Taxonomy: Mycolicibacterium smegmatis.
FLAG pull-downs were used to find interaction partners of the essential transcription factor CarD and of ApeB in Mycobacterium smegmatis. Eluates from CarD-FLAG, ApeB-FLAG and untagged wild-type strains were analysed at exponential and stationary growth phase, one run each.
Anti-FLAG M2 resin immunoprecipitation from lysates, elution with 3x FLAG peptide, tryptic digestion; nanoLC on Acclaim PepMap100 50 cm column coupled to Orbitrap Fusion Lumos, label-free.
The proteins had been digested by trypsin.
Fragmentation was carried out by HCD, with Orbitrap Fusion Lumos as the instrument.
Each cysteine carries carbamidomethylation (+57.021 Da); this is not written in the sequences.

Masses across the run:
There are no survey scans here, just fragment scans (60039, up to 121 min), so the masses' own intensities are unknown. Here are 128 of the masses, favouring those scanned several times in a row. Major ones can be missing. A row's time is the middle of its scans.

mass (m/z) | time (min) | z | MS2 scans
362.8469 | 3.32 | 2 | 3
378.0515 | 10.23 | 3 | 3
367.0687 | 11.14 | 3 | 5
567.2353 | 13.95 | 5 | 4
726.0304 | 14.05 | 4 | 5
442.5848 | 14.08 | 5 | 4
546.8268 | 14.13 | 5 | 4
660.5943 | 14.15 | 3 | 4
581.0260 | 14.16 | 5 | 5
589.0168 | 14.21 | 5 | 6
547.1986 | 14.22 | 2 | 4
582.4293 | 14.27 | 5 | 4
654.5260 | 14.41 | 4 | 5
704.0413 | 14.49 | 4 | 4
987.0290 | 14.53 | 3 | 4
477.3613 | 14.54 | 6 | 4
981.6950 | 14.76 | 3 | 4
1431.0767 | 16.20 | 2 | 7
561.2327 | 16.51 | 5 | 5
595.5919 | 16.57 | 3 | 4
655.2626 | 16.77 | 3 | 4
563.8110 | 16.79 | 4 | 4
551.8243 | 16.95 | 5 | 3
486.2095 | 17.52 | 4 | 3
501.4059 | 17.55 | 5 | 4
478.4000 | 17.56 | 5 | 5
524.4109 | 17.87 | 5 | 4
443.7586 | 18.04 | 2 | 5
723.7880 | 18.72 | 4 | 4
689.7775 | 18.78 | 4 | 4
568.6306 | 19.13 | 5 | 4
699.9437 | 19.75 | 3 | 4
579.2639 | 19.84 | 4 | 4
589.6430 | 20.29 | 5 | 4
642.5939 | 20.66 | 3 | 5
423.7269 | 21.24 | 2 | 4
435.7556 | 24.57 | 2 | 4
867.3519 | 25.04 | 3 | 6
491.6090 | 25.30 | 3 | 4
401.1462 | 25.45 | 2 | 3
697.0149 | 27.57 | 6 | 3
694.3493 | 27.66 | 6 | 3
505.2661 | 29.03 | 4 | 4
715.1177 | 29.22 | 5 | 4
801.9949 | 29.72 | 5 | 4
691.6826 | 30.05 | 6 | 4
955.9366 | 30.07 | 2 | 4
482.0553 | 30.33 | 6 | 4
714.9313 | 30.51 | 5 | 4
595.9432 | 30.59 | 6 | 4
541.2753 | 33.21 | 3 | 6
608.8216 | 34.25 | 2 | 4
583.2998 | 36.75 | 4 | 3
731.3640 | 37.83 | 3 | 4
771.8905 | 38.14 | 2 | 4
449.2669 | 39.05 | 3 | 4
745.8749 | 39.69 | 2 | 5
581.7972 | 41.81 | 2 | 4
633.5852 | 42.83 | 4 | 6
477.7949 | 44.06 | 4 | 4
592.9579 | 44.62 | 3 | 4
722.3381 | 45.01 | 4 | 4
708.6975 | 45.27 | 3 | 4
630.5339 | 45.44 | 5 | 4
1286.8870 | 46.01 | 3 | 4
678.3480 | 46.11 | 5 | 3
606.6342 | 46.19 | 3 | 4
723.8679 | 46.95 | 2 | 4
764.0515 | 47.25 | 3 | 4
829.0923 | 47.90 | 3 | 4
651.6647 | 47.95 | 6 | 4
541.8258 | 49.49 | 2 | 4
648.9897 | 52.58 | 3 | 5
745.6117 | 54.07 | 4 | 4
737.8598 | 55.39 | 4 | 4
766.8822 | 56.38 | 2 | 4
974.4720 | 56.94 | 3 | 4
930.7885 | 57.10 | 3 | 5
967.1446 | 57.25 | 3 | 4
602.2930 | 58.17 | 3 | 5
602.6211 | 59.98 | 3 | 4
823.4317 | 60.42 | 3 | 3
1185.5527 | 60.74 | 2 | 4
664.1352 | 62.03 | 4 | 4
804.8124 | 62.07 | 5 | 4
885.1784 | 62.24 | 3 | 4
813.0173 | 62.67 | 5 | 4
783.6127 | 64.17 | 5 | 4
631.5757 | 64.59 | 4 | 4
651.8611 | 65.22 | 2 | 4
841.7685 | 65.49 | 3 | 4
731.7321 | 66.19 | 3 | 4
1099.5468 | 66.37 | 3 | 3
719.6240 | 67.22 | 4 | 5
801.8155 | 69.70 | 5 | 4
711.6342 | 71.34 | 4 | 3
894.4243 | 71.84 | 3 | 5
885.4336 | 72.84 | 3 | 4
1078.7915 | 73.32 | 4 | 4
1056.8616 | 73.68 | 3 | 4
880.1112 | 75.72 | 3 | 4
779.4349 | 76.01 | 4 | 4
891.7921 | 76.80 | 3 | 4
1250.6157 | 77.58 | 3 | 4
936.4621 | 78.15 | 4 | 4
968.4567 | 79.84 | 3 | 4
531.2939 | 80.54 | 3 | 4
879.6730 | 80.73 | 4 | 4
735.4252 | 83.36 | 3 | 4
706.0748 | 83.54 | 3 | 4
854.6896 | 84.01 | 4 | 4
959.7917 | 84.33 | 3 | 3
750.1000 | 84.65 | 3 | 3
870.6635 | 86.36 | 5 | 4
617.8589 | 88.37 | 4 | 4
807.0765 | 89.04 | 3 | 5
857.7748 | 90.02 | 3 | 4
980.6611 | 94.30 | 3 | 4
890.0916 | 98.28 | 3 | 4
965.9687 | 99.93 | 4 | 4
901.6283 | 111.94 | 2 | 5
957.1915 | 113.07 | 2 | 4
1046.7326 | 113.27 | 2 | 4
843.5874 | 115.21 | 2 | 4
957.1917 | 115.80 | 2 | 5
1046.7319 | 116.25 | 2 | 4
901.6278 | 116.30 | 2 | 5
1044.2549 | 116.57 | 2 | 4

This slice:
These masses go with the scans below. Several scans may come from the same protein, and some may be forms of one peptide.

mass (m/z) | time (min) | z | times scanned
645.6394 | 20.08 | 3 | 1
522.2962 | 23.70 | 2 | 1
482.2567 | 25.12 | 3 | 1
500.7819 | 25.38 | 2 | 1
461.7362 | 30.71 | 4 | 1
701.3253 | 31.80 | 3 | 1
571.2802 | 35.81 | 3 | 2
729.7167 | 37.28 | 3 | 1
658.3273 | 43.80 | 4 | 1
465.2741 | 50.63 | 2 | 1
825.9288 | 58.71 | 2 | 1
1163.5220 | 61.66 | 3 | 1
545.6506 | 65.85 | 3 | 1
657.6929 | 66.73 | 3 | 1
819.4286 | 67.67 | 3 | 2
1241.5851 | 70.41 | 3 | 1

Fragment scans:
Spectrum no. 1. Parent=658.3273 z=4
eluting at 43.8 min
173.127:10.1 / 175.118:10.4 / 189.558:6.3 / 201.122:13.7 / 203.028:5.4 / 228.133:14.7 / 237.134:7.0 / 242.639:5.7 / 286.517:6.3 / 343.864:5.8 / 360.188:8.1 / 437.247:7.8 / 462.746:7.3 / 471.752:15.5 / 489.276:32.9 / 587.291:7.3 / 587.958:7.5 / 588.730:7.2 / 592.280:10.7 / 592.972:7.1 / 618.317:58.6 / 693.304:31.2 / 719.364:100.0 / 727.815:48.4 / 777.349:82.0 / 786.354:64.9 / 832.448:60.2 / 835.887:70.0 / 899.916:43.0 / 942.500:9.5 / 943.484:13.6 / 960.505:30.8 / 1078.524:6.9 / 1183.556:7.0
Fragment ions: 175.118 (y1 +R), 489.276 (y4 +NTV), 618.317 (y5 +E), 719.364 (y6 +T), 360.188 (y6^2+), 832.448 (y7 +L), 960.505 (y8 +Q), 693.304 (b13^2+), 786.354 (b15^2+ +SV), 835.887 (b16^2+ +V), 899.916 (b17^2+ +Q), 942.500 (y8-H2O), 943.484 (y8-NH3), 471.752 (y8-H2O^2+), 727.815 (b14-H2O^2+), 777.349 (b15-H2O^2+), 173.127 (internal-TV-CO), 201.122 (internal-TV), 228.133 (internal-VQ)
ID: KTGEDNDAAHFQASVVQLTENTVR (prob. 90%)
Protein: Periplasmic binding protein (MSMEG_1039, A0QR99)

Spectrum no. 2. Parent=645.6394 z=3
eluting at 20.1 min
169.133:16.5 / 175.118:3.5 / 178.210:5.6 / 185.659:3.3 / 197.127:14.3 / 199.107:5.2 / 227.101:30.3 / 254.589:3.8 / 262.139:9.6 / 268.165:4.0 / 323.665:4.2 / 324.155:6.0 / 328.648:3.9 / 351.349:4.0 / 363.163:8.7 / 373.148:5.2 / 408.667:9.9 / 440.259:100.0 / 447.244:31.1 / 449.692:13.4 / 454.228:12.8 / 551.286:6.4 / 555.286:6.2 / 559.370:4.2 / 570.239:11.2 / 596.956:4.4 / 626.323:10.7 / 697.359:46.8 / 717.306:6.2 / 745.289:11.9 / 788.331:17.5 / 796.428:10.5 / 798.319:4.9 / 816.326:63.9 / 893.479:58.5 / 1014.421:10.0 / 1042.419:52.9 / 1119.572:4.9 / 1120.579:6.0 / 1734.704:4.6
Fragment ions: 175.118 (y1 +R), 440.259 (y4 +PAP), 555.286 (y5 +D), 626.323 (y6 +A), 697.359 (y7 +A), 796.428 (y8 +V), 893.479 (y9 +P), 447.244 (y9^2+), 1119.572 (y11 +PE), 745.289 (b6), 373.148 (b6^2+), 816.326 (b7 +A), 408.667 (b7^2+), 1042.419 (b9 +PE), 570.239 (b10^2+ +P), 551.286 (y11-H2O^2+), 798.319 (b7-H2O), 788.331 (b15-NH3^2+), 1014.421 (a9), 169.133 (internal-PV-CO), 197.127 (internal-PV), 199.107 (internal-PE-CO), 227.101 (internal-PE), 268.165 (internal-PVA), 324.155 (internal-PEP), 454.228 (internal-PVAAD), 1120.579 (y11 iso1)
ID: RPDESCAPEPVAADPAPR (prob. 99%)
Protein: Periplasmic binding protein (MSMEG_1039, A0QR99)

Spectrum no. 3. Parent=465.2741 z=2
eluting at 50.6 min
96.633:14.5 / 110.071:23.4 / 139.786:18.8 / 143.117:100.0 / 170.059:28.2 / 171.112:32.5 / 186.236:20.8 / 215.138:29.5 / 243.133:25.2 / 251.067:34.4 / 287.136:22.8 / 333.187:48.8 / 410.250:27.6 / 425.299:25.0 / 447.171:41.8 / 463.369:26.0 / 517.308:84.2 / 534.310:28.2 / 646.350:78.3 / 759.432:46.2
Fragment ions: 333.187 (y3 +TGR), 517.308 (y5 +AL), 646.350 (y6 +E), 759.432 (y7 +L), 171.112 (b2 +GI), 143.117 (a2), 215.138 (internal-LT), 243.133 (internal-LE)
ID: GILEALTGR (prob. 99%)
Protein: Monoxygenase (MSMEG_4082, A0QZM6)

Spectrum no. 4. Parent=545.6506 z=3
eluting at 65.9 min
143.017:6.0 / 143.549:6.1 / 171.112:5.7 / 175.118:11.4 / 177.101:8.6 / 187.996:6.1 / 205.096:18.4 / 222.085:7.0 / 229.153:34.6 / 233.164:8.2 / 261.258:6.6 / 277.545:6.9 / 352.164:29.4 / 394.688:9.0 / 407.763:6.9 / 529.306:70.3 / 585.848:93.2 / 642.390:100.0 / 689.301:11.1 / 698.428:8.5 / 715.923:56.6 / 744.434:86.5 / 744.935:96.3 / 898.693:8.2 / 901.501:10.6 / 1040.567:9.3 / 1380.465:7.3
Fragment ions: 175.118 (y1 +R), 407.763 (y7^2+), 529.306 (y9^2+ +NE), 585.848 (y10^2+ +I), 642.390 (y11^2+ +L), 715.923 (y12^2+ +F), 744.434 (y13^2+ +G), 205.096 (b2 +FG), 352.164 (b3 +F), 698.428 (y6-NH3), 177.101 (a2), 171.112 (internal-GL), 744.935 (y13^2+ iso1)
ID: FGFLINEVLTGLRR (prob. 99%)
Protein: Cell division protein FtsX (MSMEG_2090, A0QU62)

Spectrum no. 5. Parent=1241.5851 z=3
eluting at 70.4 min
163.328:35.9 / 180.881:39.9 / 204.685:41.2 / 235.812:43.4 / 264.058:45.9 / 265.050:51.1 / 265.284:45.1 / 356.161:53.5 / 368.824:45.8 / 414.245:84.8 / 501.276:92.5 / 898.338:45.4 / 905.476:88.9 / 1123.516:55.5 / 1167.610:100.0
Fragment ions: 414.245 (y4), 501.276 (y5 +S), 905.476 (y9), 1167.610 (y11 +VY), 1123.516 (b9)
ID: FTDKPYEEIPADSDDFSIADADIVYVSFASPAAR (prob. 60%); alternatively anything else (prob. 40%)
Protein: Periplasmic binding protein (MSMEG_1039, A0QR99), if the peptide is right

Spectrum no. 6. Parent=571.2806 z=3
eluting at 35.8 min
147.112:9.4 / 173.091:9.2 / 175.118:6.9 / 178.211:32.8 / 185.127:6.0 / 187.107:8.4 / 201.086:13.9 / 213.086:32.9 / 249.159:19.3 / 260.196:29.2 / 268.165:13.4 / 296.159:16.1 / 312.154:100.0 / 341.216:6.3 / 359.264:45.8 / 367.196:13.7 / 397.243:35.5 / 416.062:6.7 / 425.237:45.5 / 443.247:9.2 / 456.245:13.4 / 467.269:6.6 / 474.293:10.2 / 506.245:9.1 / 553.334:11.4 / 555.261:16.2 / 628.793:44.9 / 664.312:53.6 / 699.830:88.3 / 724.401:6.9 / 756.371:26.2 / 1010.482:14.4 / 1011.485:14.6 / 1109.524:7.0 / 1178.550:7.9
Fragment ions: 175.118 (y1 +R), 555.261 (y9^2+), 628.793 (y10^2+ +F), 664.312 (y11^2+ +A), 699.830 (y12^2+ +A), 756.371 (y13^2+ +I), 201.086 (b2 +EA), 456.245 (b5 +IAA), 296.159 (b3-H2O), 367.196 (b4-H2O), 173.091 (a2)
ID: EAIAAFGRGECFVER (prob. 90%)
Protein: Biotin-dependent acyl-coenzyme A carboxylase alpha3 subunit (accA3, I7G6G9)

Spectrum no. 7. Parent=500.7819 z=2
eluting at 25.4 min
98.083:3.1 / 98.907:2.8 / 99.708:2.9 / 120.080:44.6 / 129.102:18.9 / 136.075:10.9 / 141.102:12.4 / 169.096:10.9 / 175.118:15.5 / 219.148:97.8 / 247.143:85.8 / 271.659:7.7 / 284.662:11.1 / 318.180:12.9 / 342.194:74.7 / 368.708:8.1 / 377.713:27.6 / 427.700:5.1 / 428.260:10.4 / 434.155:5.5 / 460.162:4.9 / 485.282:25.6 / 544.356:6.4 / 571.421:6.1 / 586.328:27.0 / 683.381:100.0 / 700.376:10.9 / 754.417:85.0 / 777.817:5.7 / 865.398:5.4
Fragment ions: 175.118 (y1 +R), 428.260 (y4 +PGV), 485.282 (y5 +G), 586.328 (y6 +T), 683.381 (y7 +P), 342.194 (y7^2+), 754.417 (y8 +A), 377.713 (y8^2+), 247.143 (b2 +FV), 318.180 (b3 +A), 284.662 (y6-H2O^2+), 368.708 (y8-H2O^2+), 219.148 (a2), 141.102 (internal-AP-CO), 169.096 (internal-AP), 120.080 (immonium F)
ID: FVAPTGPGVR (prob. 99%)
Protein: Biotin-dependent acyl-coenzyme A carboxylase alpha3 subunit (accA3, I7G6G9)

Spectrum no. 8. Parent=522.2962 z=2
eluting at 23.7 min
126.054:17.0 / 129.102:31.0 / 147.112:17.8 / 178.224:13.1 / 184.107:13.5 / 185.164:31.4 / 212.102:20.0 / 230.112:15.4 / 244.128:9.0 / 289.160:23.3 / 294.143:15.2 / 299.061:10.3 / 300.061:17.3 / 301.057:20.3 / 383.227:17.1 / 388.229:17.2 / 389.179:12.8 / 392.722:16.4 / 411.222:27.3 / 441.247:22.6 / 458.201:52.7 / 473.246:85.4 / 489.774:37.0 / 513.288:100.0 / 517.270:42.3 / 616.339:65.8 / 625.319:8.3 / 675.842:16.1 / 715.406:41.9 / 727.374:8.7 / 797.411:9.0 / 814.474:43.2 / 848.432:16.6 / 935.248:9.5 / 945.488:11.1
Fragment ions: 289.160 (y3 +GGR), 388.229 (y4 +V), 517.270 (y5 +E), 616.339 (y6 +V), 715.406 (y7 +V), 814.474 (y8 +V), 230.112 (b2 +QT), 212.102 (b2-H2O), 411.222 (b4-NH3), 513.288 (prec-H2O^2+)
ID: QTVVVEVGGR (prob. 99%)
Protein: Biotin-dependent acyl-coenzyme A carboxylase alpha3 subunit (accA3, I7G6G9)

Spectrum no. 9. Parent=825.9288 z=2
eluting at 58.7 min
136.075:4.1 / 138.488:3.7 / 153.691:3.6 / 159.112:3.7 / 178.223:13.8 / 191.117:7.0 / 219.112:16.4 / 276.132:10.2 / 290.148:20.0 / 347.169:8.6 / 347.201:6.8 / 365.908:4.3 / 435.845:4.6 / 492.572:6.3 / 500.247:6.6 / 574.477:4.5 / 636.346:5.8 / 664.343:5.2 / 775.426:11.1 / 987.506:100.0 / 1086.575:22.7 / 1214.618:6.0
Fragment ions: 347.201 (y3 +TAR), 775.426 (y7), 987.506 (y9 +PD), 1086.575 (y10 +V), 219.112 (b2 +AF), 290.148 (b3 +A), 664.343 (b6 +FQV), 191.117 (a2), 636.346 (a6), 276.132 (internal-FQ), 347.169 (internal-AFQ)
ID: AFAFQVPDTLVDTAR (prob. 99%)
Protein: Conserved transmembrane protein (MSMEI_4373, I7G5A6)

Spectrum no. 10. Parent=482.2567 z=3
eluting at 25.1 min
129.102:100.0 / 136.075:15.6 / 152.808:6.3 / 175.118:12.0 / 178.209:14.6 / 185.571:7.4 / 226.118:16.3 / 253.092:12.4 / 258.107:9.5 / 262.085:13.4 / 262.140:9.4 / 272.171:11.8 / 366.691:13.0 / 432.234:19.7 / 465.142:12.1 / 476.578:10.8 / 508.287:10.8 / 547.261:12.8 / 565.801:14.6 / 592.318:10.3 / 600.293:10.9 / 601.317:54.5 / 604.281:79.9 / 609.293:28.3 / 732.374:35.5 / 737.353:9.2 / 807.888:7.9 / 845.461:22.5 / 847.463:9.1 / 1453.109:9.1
Fragment ions: 175.118 (y1 +R), 432.234 (y3 +AW), 547.261 (y4 +D), 604.281 (y5 +G), 732.374 (y6 +K), 366.691 (y6^2+), 845.461 (y7 +L), 508.287 (y9^2+ +AV), 565.801 (y10^2+ +D), 601.317 (y11^2+ +A), 600.293 (b6), 592.318 (y11-H2O^2+), 226.118 (b2-H2O), 476.578 (prec-NH3^3+), 258.107 (internal-ADA)
ID: DKADAVLKGDAWR (prob. 99%)
Protein: Periplasmic binding protein (MSMEG_1039, A0QR99)

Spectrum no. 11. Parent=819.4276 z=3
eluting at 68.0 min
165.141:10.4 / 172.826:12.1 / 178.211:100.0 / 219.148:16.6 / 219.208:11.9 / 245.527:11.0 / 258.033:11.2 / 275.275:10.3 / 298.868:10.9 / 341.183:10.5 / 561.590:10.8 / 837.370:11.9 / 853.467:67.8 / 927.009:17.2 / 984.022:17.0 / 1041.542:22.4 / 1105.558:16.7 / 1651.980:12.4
Fragment ions: 853.467 (y17^2+), 927.009 (y18^2+ +F), 984.022 (y19^2+ +N), 1041.542 (y20^2+ +D), 1105.558 (y22^2+ +GA), 219.148 (a2)
ID: VFGADNFPGDVLAAVGLDRPAAQR (prob. 60%); alternatively anything else (prob. 40%)
Protein: Periplasmic binding protein (MSMEG_1039, A0QR99), if the peptide is right

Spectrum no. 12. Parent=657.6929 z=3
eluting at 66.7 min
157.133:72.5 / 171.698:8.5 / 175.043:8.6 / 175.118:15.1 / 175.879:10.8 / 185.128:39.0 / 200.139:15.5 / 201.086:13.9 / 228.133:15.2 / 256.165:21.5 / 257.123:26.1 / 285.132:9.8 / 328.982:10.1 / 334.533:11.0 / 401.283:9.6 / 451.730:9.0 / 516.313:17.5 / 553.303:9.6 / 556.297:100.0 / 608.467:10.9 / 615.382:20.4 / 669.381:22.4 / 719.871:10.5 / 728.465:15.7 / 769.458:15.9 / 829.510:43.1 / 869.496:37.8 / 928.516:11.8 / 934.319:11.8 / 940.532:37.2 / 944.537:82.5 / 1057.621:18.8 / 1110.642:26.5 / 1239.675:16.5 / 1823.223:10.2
Fragment ions: 175.118 (y1 +R), 556.297 (y4 +PFH), 669.381 (y5 +I), 869.496 (y7 +TV), 940.532 (y8 +A), 1110.642 (y10 +GL), 1239.675 (y11 +E), 185.128 (b2 +AL), 256.165 (b3 +A), 157.133 (a2), 201.086 (internal-AE), 285.132 (internal-FH)
ID: ALAEFTVEGLATVIPFHR (prob. 99%)
Protein: Biotin-dependent acyl-coenzyme A carboxylase alpha3 subunit (accA3, I7G6G9)
Likely also present: AANLDTIVDLLR, charge 2, m/z 657.37; its peaks: 257.123 (b3), 401.283 (y3), 516.313 (y4), 615.382 (y5), 728.465 (y6), 829.510 (y7), 944.537 (y8), 1057.621 (y9)

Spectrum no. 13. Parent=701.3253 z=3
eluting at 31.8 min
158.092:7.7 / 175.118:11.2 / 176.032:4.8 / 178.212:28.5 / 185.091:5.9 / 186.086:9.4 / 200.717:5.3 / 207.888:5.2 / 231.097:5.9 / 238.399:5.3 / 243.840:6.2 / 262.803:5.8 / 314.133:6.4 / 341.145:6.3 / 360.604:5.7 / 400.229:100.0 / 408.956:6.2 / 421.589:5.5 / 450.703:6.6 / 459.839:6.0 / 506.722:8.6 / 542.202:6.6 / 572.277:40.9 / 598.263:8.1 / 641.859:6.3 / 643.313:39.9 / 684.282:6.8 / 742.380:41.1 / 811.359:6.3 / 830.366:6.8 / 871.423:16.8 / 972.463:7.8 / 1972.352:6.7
Fragment ions: 175.118 (y1 +R), 400.229 (y3 +PQ), 572.277 (y5 +GD), 643.313 (y6 +A), 742.380 (y7 +V), 871.423 (y8 +E), 972.463 (y9 +T), 186.086 (b2 +NA), 341.145 (b4-NH3), 811.359 (b9-H2O), 158.092 (a2), 231.097 (internal-ET)
ID: NATADGADIAETTEVAGDPQR (prob. 90%)
Protein: Periplasmic binding protein (MSMEG_1039, A0QR99)

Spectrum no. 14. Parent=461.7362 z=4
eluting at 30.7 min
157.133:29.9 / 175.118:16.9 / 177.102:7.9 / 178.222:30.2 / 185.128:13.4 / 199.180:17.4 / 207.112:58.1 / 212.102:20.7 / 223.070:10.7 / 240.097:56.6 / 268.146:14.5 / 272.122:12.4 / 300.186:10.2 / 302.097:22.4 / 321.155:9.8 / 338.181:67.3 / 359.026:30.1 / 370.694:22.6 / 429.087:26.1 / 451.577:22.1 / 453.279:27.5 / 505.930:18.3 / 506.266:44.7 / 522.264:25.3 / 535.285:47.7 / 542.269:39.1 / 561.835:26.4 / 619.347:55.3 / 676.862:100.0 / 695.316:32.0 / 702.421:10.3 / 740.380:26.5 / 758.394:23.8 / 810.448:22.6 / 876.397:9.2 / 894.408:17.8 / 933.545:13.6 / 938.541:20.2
Fragment ions: 535.285 (y4), 268.146 (y4^2+), 810.448 (y6 +KF), 938.541 (y7 +K), 561.835 (y9^2+ +AI), 619.347 (y10^2+ +D), 676.862 (y11^2+ +D), 451.577 (y11^3+), 758.394 (y12^2+ +Y), 505.930 (y12^3+), 240.097 (b2-H2O), 302.097 (internal-DDA)
ID: EQAYDDAIKKFPQYK (prob. 99%)
Protein: Cell division protein FtsX (MSMEG_2090, A0QU62)

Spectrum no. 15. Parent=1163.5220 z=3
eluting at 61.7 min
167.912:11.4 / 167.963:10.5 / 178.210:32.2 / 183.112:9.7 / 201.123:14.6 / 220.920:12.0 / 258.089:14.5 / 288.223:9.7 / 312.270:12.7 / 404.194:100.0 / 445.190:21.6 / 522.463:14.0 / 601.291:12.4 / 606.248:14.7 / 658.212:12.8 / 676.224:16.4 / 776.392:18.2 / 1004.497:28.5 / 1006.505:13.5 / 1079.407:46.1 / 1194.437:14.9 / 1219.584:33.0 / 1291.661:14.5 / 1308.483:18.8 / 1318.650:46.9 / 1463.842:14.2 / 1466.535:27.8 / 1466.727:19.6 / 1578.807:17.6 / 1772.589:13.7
Fragment ions: 404.194 (y3 +PCK), 606.248 (y5 +SD), 1079.407 (y9), 1194.437 (y10 +D), 1308.483 (y11 +N), 1466.535 (y13 +SA), 776.392 (b6), 1004.497 (b8 +VE), 1219.584 (b10 +SQ), 1318.650 (b11 +V), 1578.807 (b13 +FL), 601.291 (b10-H2O^2+), 201.123 (a2), 258.089 (internal-PC), 445.190 (internal-LTDD), 676.224 (internal-PTCDSD)
ID: DIYLDRVESQVFLTDDISANDPTCDSDPCK (prob. 90%)
Protein: Cell division protein FtsX (MSMEG_2090, A0QU62)

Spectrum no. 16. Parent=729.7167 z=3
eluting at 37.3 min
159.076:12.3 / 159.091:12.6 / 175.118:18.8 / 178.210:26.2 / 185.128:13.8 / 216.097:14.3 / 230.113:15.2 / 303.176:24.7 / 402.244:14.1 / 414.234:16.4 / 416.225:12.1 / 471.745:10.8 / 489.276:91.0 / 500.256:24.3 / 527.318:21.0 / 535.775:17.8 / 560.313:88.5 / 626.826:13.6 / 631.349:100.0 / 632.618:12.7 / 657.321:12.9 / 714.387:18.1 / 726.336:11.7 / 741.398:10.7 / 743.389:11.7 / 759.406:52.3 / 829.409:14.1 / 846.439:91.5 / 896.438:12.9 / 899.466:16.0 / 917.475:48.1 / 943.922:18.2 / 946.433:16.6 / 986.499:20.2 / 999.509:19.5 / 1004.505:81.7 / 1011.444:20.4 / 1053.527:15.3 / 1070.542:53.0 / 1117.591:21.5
Fragment ions: 175.118 (y1 +R), 303.176 (y2 +Q), 402.244 (y3 +V), 489.276 (y4 +S), 560.313 (y5 +A), 631.349 (y6 +A), 759.406 (y7 +Q), 846.439 (y8 +S), 917.475 (y9 +A), 1004.505 (y10 +S), 1117.591 (y11 +L), 185.128 (b2 +LA), 414.234 (b4 +TQ), 527.318 (b5 +I), 743.389 (b7 +TD), 999.509 (b10 +QAG), 1070.542 (b11 +A), 741.398 (y7-H2O), 829.409 (y8-NH3), 899.466 (y9-H2O), 986.499 (y10-H2O), 159.076 (internal-SA), 216.097 (internal-SQ), 230.113 (internal-TQ)
ID: LATQITDQAGALSASQAASVQR (prob. 99%)
Protein: Conserved transmembrane protein (MSMEI_4373, I7G5A6)

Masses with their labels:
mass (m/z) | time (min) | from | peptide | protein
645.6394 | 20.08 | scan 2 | RPDESCAPEPVAADPAPR | Periplasmic binding protein (A0QR99)
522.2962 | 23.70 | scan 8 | QTVVVEVGGR | accA3
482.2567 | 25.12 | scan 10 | DKADAVLKGDAWR | Periplasmic binding protein (A0QR99)
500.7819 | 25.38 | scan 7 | FVAPTGPGVR | accA3
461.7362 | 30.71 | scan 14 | EQAYDDAIKKFPQYK | Cell division protein FtsX (A0QU62)
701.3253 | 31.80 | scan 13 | NATADGADIAETTEVAGDPQR | Periplasmic binding protein (A0QR99)
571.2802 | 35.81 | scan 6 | EAIAAFGRGECFVER | accA3
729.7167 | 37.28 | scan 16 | LATQITDQAGALSASQAASVQR | Conserved transmembrane protein (I7G5A6)
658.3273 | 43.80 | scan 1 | KTGEDNDAAHFQASVVQLTENTVR | Periplasmic binding protein (A0QR99)
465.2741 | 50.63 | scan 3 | GILEALTGR | Monoxygenase (A0QZM6)
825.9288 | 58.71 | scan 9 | AFAFQVPDTLVDTAR | Conserved transmembrane protein (I7G5A6)
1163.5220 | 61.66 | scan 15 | DIYLDRVESQVFLTDDISANDPTCDSDPCK | Cell division protein FtsX (A0QU62)
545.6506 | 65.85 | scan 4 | FGFLINEVLTGLRR | Cell division protein FtsX (A0QU62)
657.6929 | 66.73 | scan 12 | ALAEFTVEGLATVIPFHR | accA3
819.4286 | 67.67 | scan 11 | VFGADNFPGDVLAAVGLDRPAAQR (uncertain) | Periplasmic binding protein (A0QR99), if the peptide is right
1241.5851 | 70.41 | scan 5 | FTDKPYEEIPADSDDFSIADADIVYVSFASPAAR (uncertain) | Periplasmic binding protein (A0QR99), if the peptide is right

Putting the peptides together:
- Scans 1, 2, 10 and 13: 4 peptides of Periplasmic binding protein (MSMEG_1039, A0QR99). These scans cover residues 54-71, 75-95, 221-244 and 303-315 of its 357 residues. Scans 5 and 11 may belong here too.
- Scans 4, 14 and 15: 3 peptides of Cell division protein FtsX (MSMEG_2090, A0QU62). These scans cover residues 3-16, 50-79 and 100-114 of its 298 residues.
- Scans 6, 7, 8 and 12: 4 peptides of Biotin-dependent acyl-coenzyme A carboxylase alpha3 subunit (accA3, I7G6G9). These scans cover residues 194-208, 364-373, 412-429 and 477-486 of its 598 residues.
- Scans 9 and 16: 2 peptides of Conserved transmembrane protein (MSMEI_4373, I7G5A6). These scans cover residues 32-53 and 107-121 of its 680 residues.